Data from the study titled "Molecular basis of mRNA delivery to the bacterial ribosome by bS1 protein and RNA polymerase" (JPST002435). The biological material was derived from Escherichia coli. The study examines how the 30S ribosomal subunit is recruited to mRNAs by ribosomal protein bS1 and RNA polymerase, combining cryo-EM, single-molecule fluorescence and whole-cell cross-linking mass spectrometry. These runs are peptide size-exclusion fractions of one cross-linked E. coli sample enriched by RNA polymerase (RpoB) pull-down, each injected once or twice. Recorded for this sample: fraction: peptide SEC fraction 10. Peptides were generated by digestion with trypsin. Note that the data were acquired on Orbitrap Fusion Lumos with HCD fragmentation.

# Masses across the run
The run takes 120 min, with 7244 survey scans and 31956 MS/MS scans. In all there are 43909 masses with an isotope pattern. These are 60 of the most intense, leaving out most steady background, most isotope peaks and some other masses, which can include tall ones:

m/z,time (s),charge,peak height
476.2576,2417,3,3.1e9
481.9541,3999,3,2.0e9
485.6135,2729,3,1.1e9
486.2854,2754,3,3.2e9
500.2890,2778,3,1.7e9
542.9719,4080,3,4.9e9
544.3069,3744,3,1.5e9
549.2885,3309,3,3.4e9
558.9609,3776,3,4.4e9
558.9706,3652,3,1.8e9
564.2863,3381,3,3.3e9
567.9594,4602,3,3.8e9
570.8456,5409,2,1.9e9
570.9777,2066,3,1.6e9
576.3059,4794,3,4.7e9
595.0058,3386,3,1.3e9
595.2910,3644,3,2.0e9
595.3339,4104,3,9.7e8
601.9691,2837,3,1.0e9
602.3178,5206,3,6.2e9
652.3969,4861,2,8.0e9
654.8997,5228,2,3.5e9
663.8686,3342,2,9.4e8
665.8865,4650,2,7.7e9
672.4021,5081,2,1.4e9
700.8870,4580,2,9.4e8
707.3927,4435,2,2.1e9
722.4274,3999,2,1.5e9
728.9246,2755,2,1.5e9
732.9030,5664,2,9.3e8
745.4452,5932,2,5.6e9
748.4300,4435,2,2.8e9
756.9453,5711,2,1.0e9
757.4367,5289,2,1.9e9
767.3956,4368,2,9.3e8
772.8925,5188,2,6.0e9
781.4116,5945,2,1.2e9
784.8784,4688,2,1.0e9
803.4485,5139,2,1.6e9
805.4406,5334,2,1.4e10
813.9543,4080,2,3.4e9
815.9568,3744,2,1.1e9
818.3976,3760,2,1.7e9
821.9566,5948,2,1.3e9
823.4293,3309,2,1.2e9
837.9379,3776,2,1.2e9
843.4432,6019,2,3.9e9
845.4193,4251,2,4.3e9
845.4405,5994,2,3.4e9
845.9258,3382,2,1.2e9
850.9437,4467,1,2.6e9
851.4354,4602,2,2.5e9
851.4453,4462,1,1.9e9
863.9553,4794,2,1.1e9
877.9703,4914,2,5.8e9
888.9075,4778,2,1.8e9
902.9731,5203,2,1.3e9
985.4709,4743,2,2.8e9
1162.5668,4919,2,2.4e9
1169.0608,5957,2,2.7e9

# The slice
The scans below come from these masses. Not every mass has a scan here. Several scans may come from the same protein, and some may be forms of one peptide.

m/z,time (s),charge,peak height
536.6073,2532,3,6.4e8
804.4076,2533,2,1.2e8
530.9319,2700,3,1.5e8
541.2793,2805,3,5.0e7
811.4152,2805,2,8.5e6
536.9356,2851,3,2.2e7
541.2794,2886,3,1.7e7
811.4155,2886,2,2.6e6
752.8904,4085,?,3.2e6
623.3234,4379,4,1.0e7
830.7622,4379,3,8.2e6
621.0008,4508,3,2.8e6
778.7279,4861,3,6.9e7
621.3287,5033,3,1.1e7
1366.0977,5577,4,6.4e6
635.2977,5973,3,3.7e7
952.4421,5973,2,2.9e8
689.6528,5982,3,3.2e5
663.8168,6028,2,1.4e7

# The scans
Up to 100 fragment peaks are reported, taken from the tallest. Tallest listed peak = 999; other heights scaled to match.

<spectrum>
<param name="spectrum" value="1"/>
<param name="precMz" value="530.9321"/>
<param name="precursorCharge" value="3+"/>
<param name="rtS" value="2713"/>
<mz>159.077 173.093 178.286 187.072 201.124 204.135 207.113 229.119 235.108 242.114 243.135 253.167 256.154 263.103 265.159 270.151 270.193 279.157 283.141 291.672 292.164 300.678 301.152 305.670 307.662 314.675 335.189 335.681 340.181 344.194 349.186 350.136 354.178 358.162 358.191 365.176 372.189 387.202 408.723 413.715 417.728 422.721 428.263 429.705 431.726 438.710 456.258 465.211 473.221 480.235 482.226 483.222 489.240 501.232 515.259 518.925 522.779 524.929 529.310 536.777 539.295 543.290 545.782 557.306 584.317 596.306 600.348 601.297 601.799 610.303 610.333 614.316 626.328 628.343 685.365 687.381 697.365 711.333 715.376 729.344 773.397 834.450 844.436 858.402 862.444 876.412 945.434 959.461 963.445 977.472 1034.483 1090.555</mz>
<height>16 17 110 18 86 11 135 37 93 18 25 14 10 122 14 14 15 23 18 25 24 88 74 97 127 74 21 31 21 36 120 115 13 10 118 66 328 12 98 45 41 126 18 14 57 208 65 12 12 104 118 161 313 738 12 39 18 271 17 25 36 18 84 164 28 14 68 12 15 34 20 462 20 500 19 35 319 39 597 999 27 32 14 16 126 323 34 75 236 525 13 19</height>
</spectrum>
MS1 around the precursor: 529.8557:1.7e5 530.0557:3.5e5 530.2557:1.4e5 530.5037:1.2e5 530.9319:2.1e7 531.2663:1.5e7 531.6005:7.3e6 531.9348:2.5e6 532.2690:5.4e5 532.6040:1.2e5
Best candidate: LRGETASFDIEAN[-17.0265]GK
ID confidence: 75%
Could also be: n/a
Source protein: DNA-directed RNA polymerase subunit beta (rpoB, P0A8V4), if the peptide is right
Annotated peaks: 729.344: y7+ | 501.232: y5+ | 715.376: b7+ | 977.472: b9+ | 628.343: b6+ | 614.316: y6+ | 372.189: y4+ | 876.412: y8+ | 697.365: b7-H2O+ | 489.240: b9++ | 524.929: precursor-H2O+++ | 963.445: y9+ | 438.710: y8++ | 557.306: b5+ | 483.222: y5-H2O+ | 207.113: int(SF-CO) | 307.662: y6++ | 422.721: b8-H2O++ | 862.444: b8+ | 263.103: int(FD) | 349.186: b7-H2O++ | 482.226: y9++ | 358.191: b7++ | 350.136: int(SFD) | 480.235: b9-H2O++ | 305.670: b6-H2O++ | 235.108: int(SF) | 201.124: int(DI-CO) | 545.782: b10++ | 959.461: b9-H2O+ | 301.152: y3+ | 314.675: b6++ | 600.348: a6+ | 365.176: y7++ | 456.258: b4+ | 431.726: b8++ | 711.333: y7-H2O+ | 229.119: int(DI) | 539.295: b5-H2O+ | 687.381: a7+ | 610.303: b11++ | 945.434: y9-H2O+ | 834.450: a8+ | 536.777: b10-H2O++ | 243.135: int(IE) | 279.157: b5++ | 610.333: b6-H2O+ | 1090.555: b10+ | 242.114: y5-H2O++ | 283.141: y3-H2O+ | 187.072: int(GE) | 428.263: a4+ | 173.093: int(TA) | 529.310: a5+ | 159.077: int(AS) | 858.402: y8-H2O+ | 270.193: b2+ | 601.799: b11-H2O++ 13C | 844.436: b8-H2O+ | 429.705: y8-H2O++ | 253.167: b2-NH3+ | 596.306: y6-H2O+ | 270.151: b5-H2O++ | 354.178: y4-H2O+ | 1034.483: y10+ | 473.221: y9-H2O++ | 601.297: b11-H2O++ | 204.135: y2+ | 358.162: int(DIE)

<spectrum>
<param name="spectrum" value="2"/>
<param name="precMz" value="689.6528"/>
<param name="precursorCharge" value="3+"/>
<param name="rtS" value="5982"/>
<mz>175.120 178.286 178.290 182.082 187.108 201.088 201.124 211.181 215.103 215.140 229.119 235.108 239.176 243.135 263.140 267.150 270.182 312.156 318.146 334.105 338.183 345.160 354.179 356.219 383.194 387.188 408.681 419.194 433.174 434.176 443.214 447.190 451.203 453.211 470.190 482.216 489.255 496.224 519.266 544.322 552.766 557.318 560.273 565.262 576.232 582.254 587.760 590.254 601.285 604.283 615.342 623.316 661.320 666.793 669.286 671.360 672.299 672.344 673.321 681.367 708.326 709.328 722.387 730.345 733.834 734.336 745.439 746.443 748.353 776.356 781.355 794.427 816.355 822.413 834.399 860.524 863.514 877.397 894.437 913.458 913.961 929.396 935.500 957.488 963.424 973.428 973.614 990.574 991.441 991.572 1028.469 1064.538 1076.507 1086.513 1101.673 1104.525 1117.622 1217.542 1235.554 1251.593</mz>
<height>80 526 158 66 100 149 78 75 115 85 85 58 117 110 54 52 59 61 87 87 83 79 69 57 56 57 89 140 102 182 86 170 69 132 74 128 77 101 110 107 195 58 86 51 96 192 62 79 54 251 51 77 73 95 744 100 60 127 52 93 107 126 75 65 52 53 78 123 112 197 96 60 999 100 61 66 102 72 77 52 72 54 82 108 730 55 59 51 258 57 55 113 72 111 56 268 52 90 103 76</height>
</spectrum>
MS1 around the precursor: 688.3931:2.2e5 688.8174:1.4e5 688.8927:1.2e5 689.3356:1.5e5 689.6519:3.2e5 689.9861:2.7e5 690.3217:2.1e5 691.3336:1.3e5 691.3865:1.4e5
Best candidate: EAAESLFENLFFSEDRY
ID confidence: 99%
Could also be: n/a
Source protein: DNA-directed RNA polymerase subunit beta (rpoB, P0A8V4)
Annotated peaks: 816.355: y6+ | 669.286: y5+ | 963.424: y7+ | 1104.525: b10+ | 991.441: b9+ | 582.254: y4+ | 201.088: b2+ | 453.211: y3+ | 482.216: y7++ | 748.353: b7+ | 1086.513: b10-H2O+ | 408.681: y6++ | 338.183: y2+ | 1251.593: b11+ | 470.190: b5-H2O+ | 1076.507: y8+ | 877.397: b8+ | 182.082: y1+ | 730.345: b7-H2O+ | 973.428: b9-H2O+ | 601.285: b6+ | 734.336: y11++ 13C | 733.834: y11++

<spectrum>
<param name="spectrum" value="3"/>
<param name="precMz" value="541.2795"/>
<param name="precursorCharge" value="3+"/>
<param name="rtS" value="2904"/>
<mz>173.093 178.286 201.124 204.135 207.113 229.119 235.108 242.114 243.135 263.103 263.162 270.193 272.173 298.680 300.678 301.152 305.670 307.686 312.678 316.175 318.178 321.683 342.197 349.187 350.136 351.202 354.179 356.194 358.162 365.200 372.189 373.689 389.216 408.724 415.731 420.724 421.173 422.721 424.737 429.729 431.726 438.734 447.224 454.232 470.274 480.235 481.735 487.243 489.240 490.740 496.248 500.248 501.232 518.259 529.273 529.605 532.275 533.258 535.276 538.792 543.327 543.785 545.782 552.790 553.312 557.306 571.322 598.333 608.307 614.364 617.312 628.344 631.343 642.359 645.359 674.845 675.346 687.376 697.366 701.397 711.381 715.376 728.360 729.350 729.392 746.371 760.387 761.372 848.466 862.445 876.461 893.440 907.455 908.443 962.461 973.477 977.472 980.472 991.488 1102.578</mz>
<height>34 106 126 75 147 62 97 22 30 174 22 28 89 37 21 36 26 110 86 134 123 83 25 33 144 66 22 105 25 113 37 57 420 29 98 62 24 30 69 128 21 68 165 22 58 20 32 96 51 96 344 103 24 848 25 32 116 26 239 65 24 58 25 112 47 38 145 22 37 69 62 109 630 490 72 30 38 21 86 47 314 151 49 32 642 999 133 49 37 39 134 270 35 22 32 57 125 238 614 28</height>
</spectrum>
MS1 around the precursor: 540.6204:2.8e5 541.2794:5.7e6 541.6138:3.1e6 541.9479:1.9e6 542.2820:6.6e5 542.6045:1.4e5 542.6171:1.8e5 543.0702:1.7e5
Best candidate: LRGE[+14.0157]TASFDIEANGK
ID confidence: 80%
Could also be: LR[+14.0157]GETASFDIEANGK [5%]
Localization is not certain.
Source protein: DNA-directed RNA polymerase subunit beta (rpoB, P0A8V4)
Annotated peaks (top candidate): 746.371: y7+ | 518.259: y5+ | 729.392: b7+ | 631.343: y6+ | 991.488: b9+ | 642.359: b6+ | 389.216: y4+ | 496.248: b9++ | 711.381: b7-H2O+ | 893.440: y8+ | 535.276: precursor-H2O+++ | 980.472: y9+ | 263.103: int(FD) | 447.224: y8++ | 207.113: int(SF-CO) | 571.322: b5+ | 350.136: int(SFD) | 876.461: b8+ | 316.175: y6++ | 429.729: b8-H2O++ | 201.124: int(DI-CO) | 318.178: y3+ | 365.200: b7++ | 552.790: b10++ | 356.194: b7-H2O++ | 500.248: y5-H2O+ | 235.108: int(SF) | 490.740: y9++ | 487.243: b9-H2O++ | 312.678: b6-H2O++ | 321.683: b6++ | 204.135: y2+ | 614.364: a6+ | 438.734: b8++ | 229.119: int(DI) | 617.312: b11++ | 470.274: b4+ | 543.785: b10-H2O++ | 973.477: b9-H2O+ | 373.689: y7++ | 728.360: y7-H2O+ | 701.397: a7+ | 553.312: b5-H2O+ | 608.307: b11-H2O++ | 848.466: a8+ | 372.189: y4-NH3+ | 301.152: y3-NH3+ | 173.093: int(TA) | 729.350: y7-NH3+ | 481.735: y9-H2O++ | 962.461: y9-H2O+ | 243.135: int(IE) | 270.193: b2+ | 358.162: int(DIE) | 501.232: y5-NH3+ | 421.173: int(ASFD) | 543.327: a5+

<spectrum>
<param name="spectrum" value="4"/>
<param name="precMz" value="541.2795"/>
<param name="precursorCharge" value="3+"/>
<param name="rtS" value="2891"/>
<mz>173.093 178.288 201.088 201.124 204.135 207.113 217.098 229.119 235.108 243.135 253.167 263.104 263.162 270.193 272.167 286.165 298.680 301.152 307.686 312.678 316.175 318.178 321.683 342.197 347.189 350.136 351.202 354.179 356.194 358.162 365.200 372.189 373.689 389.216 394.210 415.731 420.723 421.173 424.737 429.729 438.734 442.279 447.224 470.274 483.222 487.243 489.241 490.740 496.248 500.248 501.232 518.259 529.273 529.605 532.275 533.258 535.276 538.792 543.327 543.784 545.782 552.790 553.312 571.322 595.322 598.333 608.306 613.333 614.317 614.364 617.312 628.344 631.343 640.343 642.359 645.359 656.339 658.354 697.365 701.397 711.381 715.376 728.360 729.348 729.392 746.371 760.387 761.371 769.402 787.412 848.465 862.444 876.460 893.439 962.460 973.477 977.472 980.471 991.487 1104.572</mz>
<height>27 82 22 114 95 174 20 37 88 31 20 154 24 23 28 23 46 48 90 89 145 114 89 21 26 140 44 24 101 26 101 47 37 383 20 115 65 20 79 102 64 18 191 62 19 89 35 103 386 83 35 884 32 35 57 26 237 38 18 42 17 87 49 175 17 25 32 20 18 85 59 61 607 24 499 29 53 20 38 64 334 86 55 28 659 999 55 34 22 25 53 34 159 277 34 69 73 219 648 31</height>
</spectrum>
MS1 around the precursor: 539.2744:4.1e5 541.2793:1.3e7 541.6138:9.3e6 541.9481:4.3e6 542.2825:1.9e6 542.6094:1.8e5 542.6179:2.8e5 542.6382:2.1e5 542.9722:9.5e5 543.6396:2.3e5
Best candidate: LRGE[+14.0157]TASFDIEANGK
ID confidence: 85%
Could also be: n/a
Source protein: DNA-directed RNA polymerase subunit beta (rpoB, P0A8V4)
Annotated peaks: 746.371: y7+ | 518.259: y5+ | 729.392: b7+ | 991.487: b9+ | 631.343: y6+ | 642.359: b6+ | 496.248: b9++ | 389.216: y4+ | 711.381: b7-H2O+ | 893.439: y8+ | 535.276: precursor-H2O+++ | 980.471: y9+ | 447.224: y8++ | 571.322: b5+ | 207.113: int(SF-CO) | 876.460: b8+ | 263.104: int(FD) | 316.175: y6++ | 350.136: int(SFD) | 318.178: y3+ | 201.124: int(DI-CO) | 490.740: y9++ | 429.729: b8-H2O++ | 356.194: b7-H2O++ | 365.200: b7++ | 204.135: y2+ | 312.678: b6-H2O++ | 487.243: b9-H2O++ | 321.683: b6++ | 235.108: int(SF) | 552.790: b10++ | 614.364: a6+ | 500.248: y5-H2O+ | 973.477: b9-H2O+ | 438.734: b8++ | 701.397: a7+ | 470.274: b4+ | 617.312: b11++ | 728.360: y7-H2O+ | 848.465: a8+ | 553.312: b5-H2O+ | 301.152: y3-NH3+ | 372.189: y4-NH3+ | 543.784: b10-H2O++ | 373.689: y7++ | 229.119: int(DI) | 501.232: y5-NH3+ | 962.460: y9-H2O+ | 608.306: b11-H2O++ | 243.135: int(IE) | 1104.572: b10+ | 729.348: y7-NH3+ | 173.093: int(TA) | 358.162: int(DIE) | 286.165: b5++ | 270.193: b2+ | 201.088: int(GE[+14.0157]) | 253.167: b2-NH3+ | 421.173: int(ASFD) | 217.098: int(SF-H2O) | 613.333: y6-H2O+ | 442.279: a4+ | 614.317: y6-NH3+ | 543.327: a5+

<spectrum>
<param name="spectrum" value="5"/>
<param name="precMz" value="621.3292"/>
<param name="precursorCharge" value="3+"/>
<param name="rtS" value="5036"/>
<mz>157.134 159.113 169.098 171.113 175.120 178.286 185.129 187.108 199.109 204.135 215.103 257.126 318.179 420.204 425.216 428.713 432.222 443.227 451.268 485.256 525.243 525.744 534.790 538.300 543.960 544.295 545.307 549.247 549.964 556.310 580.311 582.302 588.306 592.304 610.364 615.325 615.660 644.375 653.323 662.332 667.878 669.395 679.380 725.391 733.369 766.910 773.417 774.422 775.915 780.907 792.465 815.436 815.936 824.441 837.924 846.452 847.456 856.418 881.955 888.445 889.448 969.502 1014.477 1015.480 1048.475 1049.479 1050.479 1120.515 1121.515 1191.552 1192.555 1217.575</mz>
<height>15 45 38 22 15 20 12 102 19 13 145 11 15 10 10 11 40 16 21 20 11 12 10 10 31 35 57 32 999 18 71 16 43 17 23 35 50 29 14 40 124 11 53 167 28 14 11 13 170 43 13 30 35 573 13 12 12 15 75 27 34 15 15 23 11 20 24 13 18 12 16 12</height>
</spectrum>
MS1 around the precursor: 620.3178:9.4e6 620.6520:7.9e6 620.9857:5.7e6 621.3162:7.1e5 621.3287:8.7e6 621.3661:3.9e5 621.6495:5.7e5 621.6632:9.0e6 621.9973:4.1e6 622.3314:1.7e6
Best candidate: VDPTN[+0.9840]DRLSALVEIYR
ID confidence: 99%
Could also be: n/a
Source protein: DNA-directed RNA polymerase subunit beta (rpoB, P0A8V4)
Annotated peaks: 549.964: y14+++ | 824.441: y14++ | 775.915: y13++ | 725.391: y12++ | 215.103: b2+ | 667.878: y11++ | 187.108: a2+ | 881.955: y15++ | 580.311: y4+ | 679.380: y5+ | 615.660: precursor-NH3+++ | 588.306: y15+++ | 815.936: y14-NH3++ | 615.325: precursor-H2O+++ | 815.436: y14-H2O++ | 610.364: y10++ | 171.113: int(PT-CO) | 451.268: y3+ | 199.109: int(PT) | 592.304: b11++ | 175.120: y1+ | 157.134: int(AL-CO) | 766.910: y13-H2O++ | 792.465: y6+ | 185.129: int(AL)

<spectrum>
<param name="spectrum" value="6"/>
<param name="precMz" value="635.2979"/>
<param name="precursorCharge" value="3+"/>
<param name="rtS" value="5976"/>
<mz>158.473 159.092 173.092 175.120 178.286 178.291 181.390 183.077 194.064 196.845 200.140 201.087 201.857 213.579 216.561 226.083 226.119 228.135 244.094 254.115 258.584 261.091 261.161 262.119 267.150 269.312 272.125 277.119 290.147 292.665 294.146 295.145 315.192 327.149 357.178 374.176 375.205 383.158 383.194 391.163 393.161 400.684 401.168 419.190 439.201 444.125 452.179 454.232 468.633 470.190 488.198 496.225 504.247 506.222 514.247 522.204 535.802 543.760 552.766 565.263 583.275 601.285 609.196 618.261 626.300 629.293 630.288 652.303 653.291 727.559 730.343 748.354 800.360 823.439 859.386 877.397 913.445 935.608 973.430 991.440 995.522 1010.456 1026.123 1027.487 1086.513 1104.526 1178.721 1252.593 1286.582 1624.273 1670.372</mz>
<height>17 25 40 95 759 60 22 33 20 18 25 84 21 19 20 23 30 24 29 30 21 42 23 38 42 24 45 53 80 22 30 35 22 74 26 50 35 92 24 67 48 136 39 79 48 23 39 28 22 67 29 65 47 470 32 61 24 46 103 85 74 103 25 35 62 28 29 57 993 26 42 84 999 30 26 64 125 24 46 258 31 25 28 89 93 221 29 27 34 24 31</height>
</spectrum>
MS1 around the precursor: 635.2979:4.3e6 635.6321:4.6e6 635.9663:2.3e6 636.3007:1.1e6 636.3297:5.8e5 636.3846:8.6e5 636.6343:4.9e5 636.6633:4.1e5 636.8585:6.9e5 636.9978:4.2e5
Against scan 2, the neutral mass is about 163.06 Da lighter. Shared peaks include scan 2's b2+, b6+, b7+, b8+, b9+ and b10+. Moved by the same mass: scan 2's y2+ to 175.120 (y1+ here), y3+ to 290.147 (y2+ here), y4+ to 419.190 (y3+ here), y5+ to 506.222 (y4+ here), y6+ to 653.291 (y5+ here).
Best candidate: EAAESLFENLFFSEDR
ID confidence: 99%
Could also be: n/a
Source protein: DNA-directed RNA polymerase subunit beta (rpoB, P0A8V4)
Annotated peaks: 800.360: y6+ | 653.291: y5+ | 506.222: y4+ | 991.440: b9+ | 1104.526: b10+ | 400.684: y6++ | 913.445: y7+ | 601.285: b6+ | 175.120: y1+ | 1086.513: b10-H2O+ | 383.158: b4-H2O+ | 1027.487: y8+ | 748.354: b7+ | 201.087: b2+ | 290.147: y2+ | 419.190: y3+ | 583.275: b6-H2O+ | 327.149: y5++ | 391.163: int(FEN) | 470.190: b5-H2O+ | 877.397: b8+ | 652.303: y10++ | 277.119: int(FE) | 504.247: int(LFEN) | 973.430: b9-H2O+ | 272.125: b3+ | 267.150: int(FF-CO) | 730.343: b7-H2O+ | 173.092: a2+ | 401.168: b4+ | 375.205: int(NLF) | 295.145: int(FF) | 1286.582: y10-NH3+ | 183.077: b2-H2O+ | 514.247: y8++ | 254.115: b3-H2O+ | 244.094: int(EN) | 488.198: b5+ | 629.293: precursor-H2O+++ | 357.178: int(ENL) | 859.386: b8-H2O+ | 1010.456: y8-NH3+ | 200.140: int(NL-CO) | 228.135: int(NL) | 226.083: int(EN-H2O) | 261.161: int(LF)

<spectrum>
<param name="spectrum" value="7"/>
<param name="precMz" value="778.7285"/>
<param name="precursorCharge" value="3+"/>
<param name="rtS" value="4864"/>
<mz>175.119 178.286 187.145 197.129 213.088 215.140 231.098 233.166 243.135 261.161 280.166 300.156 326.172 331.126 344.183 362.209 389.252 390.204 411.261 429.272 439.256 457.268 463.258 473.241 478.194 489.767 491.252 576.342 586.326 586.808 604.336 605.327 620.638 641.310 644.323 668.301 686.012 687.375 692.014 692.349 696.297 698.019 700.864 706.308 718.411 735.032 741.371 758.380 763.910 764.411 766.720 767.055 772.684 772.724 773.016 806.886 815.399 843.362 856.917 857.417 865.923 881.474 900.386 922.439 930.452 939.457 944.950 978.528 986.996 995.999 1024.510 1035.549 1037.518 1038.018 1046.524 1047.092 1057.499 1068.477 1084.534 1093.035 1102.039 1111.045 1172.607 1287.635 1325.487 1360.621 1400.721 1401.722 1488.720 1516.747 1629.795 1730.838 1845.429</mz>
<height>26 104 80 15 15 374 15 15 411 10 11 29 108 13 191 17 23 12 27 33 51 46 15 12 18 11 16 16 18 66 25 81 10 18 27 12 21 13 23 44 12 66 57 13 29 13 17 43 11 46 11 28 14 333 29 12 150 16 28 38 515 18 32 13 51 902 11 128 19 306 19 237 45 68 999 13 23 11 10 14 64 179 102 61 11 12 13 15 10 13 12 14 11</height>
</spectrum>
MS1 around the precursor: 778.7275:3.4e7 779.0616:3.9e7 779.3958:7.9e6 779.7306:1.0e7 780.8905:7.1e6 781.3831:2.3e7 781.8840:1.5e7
Best candidate: IETLFTNDLDHGPYISETLR
ID confidence: 99%
Could also be: n/a
Source protein: DNA-directed RNA polymerase subunit beta (rpoB, P0A8V4)
Annotated peaks: 1046.524: y18++ | 939.457: y16++ | 865.923: y15++ | 243.135: b2+ | 215.140: a2+ | 772.724: precursor-H2O+++ | 995.999: y17++ | 1035.549: y9+ | 344.183: b3+ | 1111.045: y19++ | 815.399: y14++ | 978.528: y8+ | 326.172: b3-H2O+ | 1172.607: y10+ | 605.327: y5+ | 1038.018: y18-NH3++ | 586.808: y10++ | 698.019: y18+++ | 1102.039: y19-H2O++ | 1287.635: y11+ | 700.864: y12++ | 439.256: b4-H2O+ | 930.452: y16-H2O++ | 457.268: b4+ | 1037.518: y18-H2O++ | 692.349: y12-NH3++ | 758.380: y13++ | 857.417: y15-NH3++ | 429.272: a4+ | 718.411: y6+ | 856.917: b15-NH3++ | 644.323: y11++ | 175.119: y1+ | 604.336: b5+ | 389.252: y3+ | 986.996: y17-H2O++ | 478.194: int(FTND) | 586.326: b5-H2O+ | 641.310: b11-H2O++ | 881.474: y7+ | 362.209: int(TLF) | 576.342: a5+ | 491.252: int(ETLF) | 231.098: int(ET) | 233.166: int(LF-CO) | 213.088: int(ET-H2O) | 1401.722: y12+ 13C | 463.258: int(TLFT) | 1730.838: y15+ | 1400.721: y12+ | 331.126: int(TND) | 687.375: b6-H2O+ | 806.886: y14-NH3++ | 1629.795: y14+ | 489.767: y8++ | 261.161: int(LF)

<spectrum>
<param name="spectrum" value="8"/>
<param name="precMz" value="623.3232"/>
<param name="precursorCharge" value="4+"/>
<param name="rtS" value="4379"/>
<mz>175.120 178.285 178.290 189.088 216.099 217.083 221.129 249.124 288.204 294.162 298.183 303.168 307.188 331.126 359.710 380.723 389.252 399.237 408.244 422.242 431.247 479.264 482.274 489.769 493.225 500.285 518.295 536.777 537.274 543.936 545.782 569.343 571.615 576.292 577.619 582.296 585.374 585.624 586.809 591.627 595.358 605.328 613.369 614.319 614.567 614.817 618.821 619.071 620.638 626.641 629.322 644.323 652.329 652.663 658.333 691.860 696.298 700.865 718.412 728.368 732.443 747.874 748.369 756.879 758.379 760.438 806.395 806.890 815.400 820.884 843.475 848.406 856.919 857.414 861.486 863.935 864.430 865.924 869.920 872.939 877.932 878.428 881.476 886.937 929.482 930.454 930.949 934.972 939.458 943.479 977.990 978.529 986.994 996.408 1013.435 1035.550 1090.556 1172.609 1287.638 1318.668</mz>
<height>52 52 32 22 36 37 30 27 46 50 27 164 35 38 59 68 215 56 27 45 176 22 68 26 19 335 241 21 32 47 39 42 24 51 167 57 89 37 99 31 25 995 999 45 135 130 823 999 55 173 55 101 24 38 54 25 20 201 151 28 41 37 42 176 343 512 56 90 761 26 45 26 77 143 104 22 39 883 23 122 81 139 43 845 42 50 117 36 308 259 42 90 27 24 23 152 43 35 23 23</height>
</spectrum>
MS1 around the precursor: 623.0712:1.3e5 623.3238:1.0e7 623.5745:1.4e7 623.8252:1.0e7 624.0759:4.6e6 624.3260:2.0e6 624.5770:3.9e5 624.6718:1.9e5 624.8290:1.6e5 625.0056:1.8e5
Against scan 7, the neutral mass is about 156.10 Da heavier. Recurring here: that scan's y10++, y11+, y11++, y12++, y13++, y14++, y15++ and y16++. Moved by the same mass: that scan's b2+ to 399.237 (b3+ here), b3+ to 500.285 (b4+ here), b4+ to 613.369 (b5+ here), b5+ to 760.438 (b6+ here).
Best candidate: RIETLFTNDLDHGPYISETLR
ID confidence: 99%
Could also be: n/a
Source protein: DNA-directed RNA polymerase subunit beta (rpoB, P0A8V4)
Annotated peaks: 613.369: b5+ | 619.071: precursor-NH3++++ | 605.328: y5+ | 865.924: y15++ | 886.937: b15++ | 618.821: precursor-H2O++++ | 815.400: y14++ | 760.438: b6+ | 758.379: y13++ | 500.285: b4+ | 939.458: y16++ | 943.479: b16++ | 518.295: y4+ | 389.252: y3+ | 700.865: y12++ | 431.247: b7++ | 756.879: b13++ | 626.641: y16+++ | 577.619: y15+++ | 303.168: y5++ | 1035.550: y9+ | 718.412: y6+ | 857.414: y15-NH3++ | 878.428: b15-NH3++ | 930.949: y16-NH3++ | 861.486: b7+ | 644.323: y11++ | 586.809: y10++ | 978.529: y8+ | 806.890: y14-NH3++ | 585.374: a5+ | 877.932: b15-H2O++ | 856.919: y15-H2O++ | 482.274: b4-H2O+ | 380.723: b6++ | 359.710: y6++ | 399.237: b3+ | 806.395: y14-H2O++ | 629.322: b16+++ | 658.333: b17+++ | 175.120: y1+ | 930.454: y16-H2O++ | 294.162: y5-H2O++ | 543.936: y14+++ | 288.204: y2+ | 843.475: b7-H2O+ | 422.242: b7-H2O++ | 881.476: y7+ | 1090.556: b9+ | 977.990: b17-H2O++ | 748.369: b13-NH3++ | 732.443: a6+ | 545.782: b9++ | 331.126: int(TND) | 747.874: b13-H2O++ | 217.083: int(SE) | 934.972: b16-NH3++ | 216.099: int(TN) | 307.188: b5++ | 1172.609: y10+ | 537.274: b14+++ | 591.627: b15+++ | 221.129: int(FT-CO) | 728.368: b12++ | 986.994: b17++ | 249.124: int(FT) | 298.183: b5-H2O++ | 489.769: y8++ | 595.358: b5-H2O+ | 691.860: y12-H2O++ | 1287.638: y11+ | 1318.668: b11+ | 189.088: int(SE-CO) | 479.264: b8-H2O++ | 536.777: b9-H2O++

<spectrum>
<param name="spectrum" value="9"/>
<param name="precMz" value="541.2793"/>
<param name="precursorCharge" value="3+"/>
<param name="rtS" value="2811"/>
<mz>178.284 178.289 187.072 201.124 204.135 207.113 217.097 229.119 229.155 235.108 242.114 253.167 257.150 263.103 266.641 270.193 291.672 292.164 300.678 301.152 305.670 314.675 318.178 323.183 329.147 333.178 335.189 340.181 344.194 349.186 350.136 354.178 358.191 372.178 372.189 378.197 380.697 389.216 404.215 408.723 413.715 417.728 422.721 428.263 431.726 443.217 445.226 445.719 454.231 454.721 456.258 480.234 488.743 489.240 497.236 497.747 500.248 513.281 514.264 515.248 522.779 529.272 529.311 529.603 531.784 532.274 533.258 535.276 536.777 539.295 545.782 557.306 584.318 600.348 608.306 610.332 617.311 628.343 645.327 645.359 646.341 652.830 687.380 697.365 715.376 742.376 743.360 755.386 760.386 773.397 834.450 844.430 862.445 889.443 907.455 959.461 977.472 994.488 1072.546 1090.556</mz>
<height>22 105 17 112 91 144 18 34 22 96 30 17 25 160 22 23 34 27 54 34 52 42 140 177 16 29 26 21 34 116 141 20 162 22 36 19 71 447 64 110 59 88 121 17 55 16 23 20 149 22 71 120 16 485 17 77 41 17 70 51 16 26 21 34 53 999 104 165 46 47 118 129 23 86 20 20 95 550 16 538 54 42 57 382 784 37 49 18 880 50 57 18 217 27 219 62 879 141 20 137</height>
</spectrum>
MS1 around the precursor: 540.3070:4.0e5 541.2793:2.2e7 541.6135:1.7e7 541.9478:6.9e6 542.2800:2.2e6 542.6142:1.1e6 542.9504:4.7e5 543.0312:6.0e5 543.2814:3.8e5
The same precursor as scan 4. A modification may sit on another residue here, which would move the fragments between the two sites. Shared peaks include scan 4's b2+, b11++, y2+, y3+ and y4+.
Best candidate: LRGETASFDIE[+14.0157]ANGK
ID confidence: 90%
Could also be: n/a
Source protein: DNA-directed RNA polymerase subunit beta (rpoB, P0A8V4)
Annotated peaks: 532.274: y5+ | 760.386: y7+ | 977.472: b9+ | 715.376: b7+ | 628.343: b6+ | 645.359: y6+ | 489.240: b9++ | 389.216: y4+ | 697.365: b7-H2O+ | 907.455: y8+ | 862.445: b8+ | 323.183: y6++ | 535.276: precursor-H2O+++ | 358.191: b7++ | 263.103: int(FD) | 454.231: y8++ | 207.113: int(SF-CO) | 994.488: y9+ | 350.136: int(SFD) | 318.178: y3+ | 1090.556: b10+ | 557.306: b5+ | 422.721: b8-H2O++ | 480.234: b9-H2O++ | 545.782: b10++ | 349.186: b7-H2O++ | 201.124: int(DI-CO) | 235.108: int(SF) | 617.311: b11++ | 204.135: y2+ | 600.348: a6+ | 497.747: y9++ | 456.258: b4+ | 380.697: y7++ | 514.264: y5-H2O+ | 959.461: b9-H2O+ | 834.450: a8+ | 687.380: a7+ | 431.726: b8++ | 305.670: b6-H2O++ | 515.248: y5-NH3+ | 743.360: y7-NH3+ | 539.295: b5-H2O+ | 536.777: b10-H2O++ | 314.675: b6++ | 652.830: b12++ | 742.376: y7-H2O+ | 372.189: y4-NH3+ | 229.119: int(DI) | 301.152: y3-NH3+ | 889.443: y8-H2O+ | 257.150: int(IE[+14.0157]) | 270.193: b2+ | 445.226: y8-H2O++ | 229.155: int(IE[+14.0157]-CO) | 266.641: y5++ | 372.178: int(DIE[+14.0157]) | 529.311: a5+ | 610.332: b6-H2O+ | 608.306: b11-H2O++ | 1072.546: b10-H2O+ | 445.719: y8-NH3++ | 844.430: b8-H2O+ | 217.097: int(SF-H2O) | 253.167: b2-NH3+ | 428.263: a4+ | 187.072: int(GE) | 488.743: y9-H2O++ | 329.147: int(E[+14.0157]AN) | 443.217: int(DIE[+14.0157]A)

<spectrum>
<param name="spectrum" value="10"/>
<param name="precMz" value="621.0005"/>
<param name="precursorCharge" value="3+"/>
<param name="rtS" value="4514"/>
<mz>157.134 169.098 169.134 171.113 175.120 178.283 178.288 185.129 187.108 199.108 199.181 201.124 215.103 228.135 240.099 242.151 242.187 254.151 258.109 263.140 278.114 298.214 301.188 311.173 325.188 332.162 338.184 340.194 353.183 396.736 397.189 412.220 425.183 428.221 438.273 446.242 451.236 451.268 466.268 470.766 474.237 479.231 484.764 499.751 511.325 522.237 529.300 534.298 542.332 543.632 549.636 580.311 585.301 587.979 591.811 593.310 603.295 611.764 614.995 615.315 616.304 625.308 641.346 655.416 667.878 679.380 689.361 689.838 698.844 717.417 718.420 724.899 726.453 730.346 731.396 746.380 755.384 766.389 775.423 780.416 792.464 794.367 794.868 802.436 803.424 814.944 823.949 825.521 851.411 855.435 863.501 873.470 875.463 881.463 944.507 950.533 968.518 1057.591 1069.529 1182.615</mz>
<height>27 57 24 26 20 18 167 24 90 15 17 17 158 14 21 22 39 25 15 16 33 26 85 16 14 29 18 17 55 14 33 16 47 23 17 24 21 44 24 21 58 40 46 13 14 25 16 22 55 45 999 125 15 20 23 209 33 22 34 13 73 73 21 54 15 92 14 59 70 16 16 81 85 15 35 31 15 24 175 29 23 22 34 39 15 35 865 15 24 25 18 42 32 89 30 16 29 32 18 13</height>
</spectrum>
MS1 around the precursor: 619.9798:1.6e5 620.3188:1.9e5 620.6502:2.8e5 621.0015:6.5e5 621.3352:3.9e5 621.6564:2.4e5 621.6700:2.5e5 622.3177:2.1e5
Compared with scan 5, the neutral mass is about 0.99 Da lighter. Shared peaks include that scan's b2+, y1+, y3+, y4+, y5+, y6+ and y11++. Shifted by that mass, divided by the ion's charge: that scan's b11++ to 591.811, y12++ to 724.899, y13++ to 775.423, y14++ to 823.949, y14+++ to 549.636.
Best candidate: VDPTNDRLSALVEIYR
ID confidence: 99%
Could also be: n/a
Source protein: DNA-directed RNA polymerase subunit beta (rpoB, P0A8V4)
Annotated peaks: 549.636: y14+++ | 823.949: y14++ | 775.423: y13++ | 215.103: b2+ | 580.311: y4+ | 679.380: y5+ | 187.108: a2+ | 881.463: y15++ | 724.899: y12++ | 451.268: y3+ | 814.944: y14-H2O++ | 614.995: precursor-H2O+++ | 591.811: b11++ | 792.464: y6+ | 641.346: b12++ | 587.979: y15+++ | 175.120: y1+ | 1069.529: b10+ | 863.501: y7+ | 338.184: y2+ | 340.194: y5++ | 950.533: y8+ | 667.878: y11++ | 396.736: y6++ | 1182.615: b11+ | 499.751: b9++

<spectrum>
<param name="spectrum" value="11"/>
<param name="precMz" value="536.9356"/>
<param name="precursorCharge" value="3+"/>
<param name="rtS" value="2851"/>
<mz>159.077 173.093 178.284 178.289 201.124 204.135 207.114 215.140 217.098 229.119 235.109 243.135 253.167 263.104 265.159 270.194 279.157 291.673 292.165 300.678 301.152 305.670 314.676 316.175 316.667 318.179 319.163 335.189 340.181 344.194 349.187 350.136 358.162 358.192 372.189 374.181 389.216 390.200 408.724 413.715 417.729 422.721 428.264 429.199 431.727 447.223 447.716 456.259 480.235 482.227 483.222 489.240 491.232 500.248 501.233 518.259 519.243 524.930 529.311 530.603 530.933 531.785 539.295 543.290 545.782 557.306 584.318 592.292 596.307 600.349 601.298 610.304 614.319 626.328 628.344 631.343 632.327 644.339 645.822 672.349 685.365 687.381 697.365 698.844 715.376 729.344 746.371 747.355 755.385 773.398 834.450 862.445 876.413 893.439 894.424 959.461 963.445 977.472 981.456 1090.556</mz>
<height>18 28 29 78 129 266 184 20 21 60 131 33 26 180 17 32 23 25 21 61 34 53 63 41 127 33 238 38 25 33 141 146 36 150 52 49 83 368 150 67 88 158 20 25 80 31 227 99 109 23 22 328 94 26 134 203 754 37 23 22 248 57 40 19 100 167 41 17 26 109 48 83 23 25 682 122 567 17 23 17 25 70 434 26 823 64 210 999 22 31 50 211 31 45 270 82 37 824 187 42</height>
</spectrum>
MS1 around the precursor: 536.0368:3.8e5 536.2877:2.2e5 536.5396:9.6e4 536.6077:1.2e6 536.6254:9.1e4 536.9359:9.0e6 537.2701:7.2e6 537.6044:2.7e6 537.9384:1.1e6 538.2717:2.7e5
Relative to scan 9, this peptide measures about 13.03 Da lighter. Recurring here: that scan's b7++, b8+, b8++, b9+, b9++, b10+, b10++ and y2+. Shifted by that mass, divided by the ion's charge: that scan's y5+ to 519.243, y6+ to 632.327, y6++ to 316.667, y7+ to 747.355, y7++ to 374.181.
Best candidate: LRGETASFDIEAN[+0.9840]GK
ID confidence: 99%
Could also be: n/a
Source protein: DNA-directed RNA polymerase subunit beta (rpoB, P0A8V4)
Annotated peaks: 747.355: y7+ | 977.472: b9+ | 715.376: b7+ | 519.243: y5+ | 628.344: b6+ | 632.327: y6+ | 697.365: b7-H2O+ | 390.200: y4+ | 489.240: b9++ | 894.424: y8+ | 204.135: y2+ | 530.933: precursor-H2O+++ | 319.163: y3+ | 447.716: y8++ | 862.445: b8+ | 981.456: y9+ | 207.114: int(SF-CO) | 263.104: int(FD) | 557.306: b5+ | 422.721: b8-H2O++ | 358.192: b7++ | 350.136: int(SFD) | 349.187: b7-H2O++ | 501.233: y5-H2O+ | 235.109: int(SF) | 201.124: int(DI-CO) | 316.667: y6++ | 600.349: a6+ | 480.235: b9-H2O++ | 545.782: b10++ | 456.259: b4+ | 491.232: y9++ | 610.304: b11++ | 959.461: b9-H2O+ | 431.727: b8++ | 687.381: a7+ | 729.344: y7-H2O+ | 314.676: b6++ | 229.119: int(DI) | 305.670: b6-H2O++ | 372.189: y4-H2O+ | 834.450: a8+ | 374.181: y7++ | 601.298: b11-H2O++ | 1090.556: b10+ | 539.295: b5-H2O+ | 963.445: y9-H2O+ | 358.162: int(DIE) | 301.152: y3-H2O+ | 243.135: int(IE) | 270.194: b2+ | 876.413: y8-H2O+ | 173.093: int(TA) | 253.167: b2-NH3+ | 429.199: int(DIEA) | 279.157: b5++ | 645.822: b12++ | 482.227: y9-H2O++ | 614.319: y6-H2O+ | 529.311: a5+ | 217.098: int(SF-H2O) | 428.264: a4+ | 215.140: int(IE-CO) | 159.077: int(AS)

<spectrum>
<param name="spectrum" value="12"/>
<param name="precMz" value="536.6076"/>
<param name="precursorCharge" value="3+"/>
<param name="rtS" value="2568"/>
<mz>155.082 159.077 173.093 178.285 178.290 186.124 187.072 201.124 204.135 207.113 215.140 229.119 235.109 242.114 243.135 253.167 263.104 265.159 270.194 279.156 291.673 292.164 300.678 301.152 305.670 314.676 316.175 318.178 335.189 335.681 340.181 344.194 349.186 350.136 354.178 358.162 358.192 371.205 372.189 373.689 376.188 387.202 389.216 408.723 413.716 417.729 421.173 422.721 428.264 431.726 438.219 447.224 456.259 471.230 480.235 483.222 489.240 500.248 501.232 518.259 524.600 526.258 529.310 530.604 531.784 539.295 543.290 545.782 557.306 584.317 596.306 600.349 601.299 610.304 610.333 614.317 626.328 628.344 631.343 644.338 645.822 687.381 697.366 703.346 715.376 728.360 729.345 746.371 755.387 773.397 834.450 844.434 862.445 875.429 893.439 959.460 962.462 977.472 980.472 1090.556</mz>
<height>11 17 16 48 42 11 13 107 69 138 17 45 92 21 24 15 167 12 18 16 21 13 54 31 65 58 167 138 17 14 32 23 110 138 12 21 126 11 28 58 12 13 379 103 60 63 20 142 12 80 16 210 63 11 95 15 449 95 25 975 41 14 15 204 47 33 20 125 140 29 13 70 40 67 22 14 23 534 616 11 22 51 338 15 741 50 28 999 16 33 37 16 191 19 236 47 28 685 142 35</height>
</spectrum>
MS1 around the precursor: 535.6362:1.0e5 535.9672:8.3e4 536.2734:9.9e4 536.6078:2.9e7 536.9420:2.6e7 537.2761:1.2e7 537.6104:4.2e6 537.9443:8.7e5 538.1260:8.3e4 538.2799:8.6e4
Relative to scan 11, this peptide measures about 0.98 Da lighter. Recurring here: scan 11's b8++, b9+, b9++, b10+, b10++, b11++, b12++ and y2+. Moved by the same mass, divided by the ion's charge: scan 11's y3+ to 318.178, y4+ to 389.216, y5+ to 518.259, y6+ to 631.343, y6++ to 316.175.
Best candidate: LRGETASFDIEANGK
ID confidence: 99%
Could also be: n/a
Source protein: DNA-directed RNA polymerase subunit beta (rpoB, P0A8V4)
Annotated peaks: 746.371: y7+ | 518.259: y5+ | 715.376: b7+ | 977.472: b9+ | 631.343: y6+ | 628.344: b6+ | 489.240: b9++ | 389.216: y4+ | 697.366: b7-H2O+ | 893.439: y8+ | 447.224: y8++ | 530.604: precursor-H2O+++ | 862.445: b8+ | 263.104: int(FD) | 316.175: y6++ | 422.721: b8-H2O++ | 980.472: y9+ | 557.306: b5+ | 318.178: y3+ | 207.113: int(SF-CO) | 350.136: int(SFD) | 358.192: b7++ | 545.782: b10++ | 349.186: b7-H2O++ | 201.124: int(DI-CO) | 500.248: y5-H2O+ | 480.235: b9-H2O++ | 235.109: int(SF) | 431.726: b8++ | 600.349: a6+ | 204.135: y2+ | 610.304: b11++ | 305.670: b6-H2O++ | 456.259: b4+ | 373.689: y7++ | 314.676: b6++ | 687.381: a7+ | 728.360: y7-H2O+ | 959.460: b9-H2O+ | 229.119: int(DI) | 601.299: b11-H2O++ | 834.450: a8+ | 1090.556: b10+ | 539.295: b5-H2O+ | 301.152: y3-NH3+ | 729.345: y7-NH3+ | 962.462: y9-H2O+ | 372.189: y4-NH3+ | 501.232: y5-NH3+ | 243.135: int(IE) | 645.822: b12++ | 610.333: b6-H2O+ | 358.162: int(DIE) | 421.173: int(ASFD) | 875.429: y8-H2O+ | 270.194: b2+ | 215.140: int(IE-CO) | 159.077: int(AS) | 173.093: int(TA) | 279.156: b5++ | 844.434: b8-H2O+ | 438.219: y8-H2O++ | 253.167: b2-NH3+ | 529.310: a5+ | 526.258: y10++ | 614.317: y6-NH3+ | 187.072: int(GE) | 428.264: a4+ | 376.188: int(FDI) | 371.205: y4-H2O+ | 186.124: y2-H2O+ | 155.082: int(TA-H2O)

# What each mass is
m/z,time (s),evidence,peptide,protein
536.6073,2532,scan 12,LRGETASFDIEANGK,rpoB
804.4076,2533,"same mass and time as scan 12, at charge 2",LRGETASFDIEANGK,rpoB
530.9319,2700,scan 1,LRGETASFDIEAN[-17.0265]GK (uncertain),"rpoB, if the peptide is right"
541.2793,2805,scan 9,LRGETASFDIE[+14.0157]ANGK,rpoB
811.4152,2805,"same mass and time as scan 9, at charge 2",LRGETASFDIE[+14.0157]ANGK,rpoB
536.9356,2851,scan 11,LRGETASFDIEAN[+0.9840]GK,rpoB
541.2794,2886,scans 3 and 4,LRGE[+14.0157]TASFDIEANGK,rpoB
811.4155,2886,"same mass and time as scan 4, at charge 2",LRGE[+14.0157]TASFDIEANGK,rpoB
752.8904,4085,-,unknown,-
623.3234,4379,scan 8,RIETLFTNDLDHGPYISETLR,rpoB
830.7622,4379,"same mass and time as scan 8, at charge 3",RIETLFTNDLDHGPYISETLR,rpoB
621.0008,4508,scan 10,VDPTNDRLSALVEIYR,rpoB
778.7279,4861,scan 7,IETLFTNDLDHGPYISETLR,rpoB
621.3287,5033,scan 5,VDPTN[+0.9840]DRLSALVEIYR,rpoB
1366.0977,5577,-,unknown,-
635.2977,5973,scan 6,EAAESLFENLFFSEDR,rpoB
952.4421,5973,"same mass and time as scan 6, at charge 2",EAAESLFENLFFSEDR,rpoB
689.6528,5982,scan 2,EAAESLFENLFFSEDRY,rpoB
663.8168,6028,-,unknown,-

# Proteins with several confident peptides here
- Scans 2, 3, 4, 5, 6, 7, 8, 9, 10, 11 and 12: 6 peptides of DNA-directed RNA polymerase subunit beta (rpoB, P0A8V4). These scans cover residues 246-260, 332-368 and 379-395 of its 1342 residues. Scan 1 may belong here too.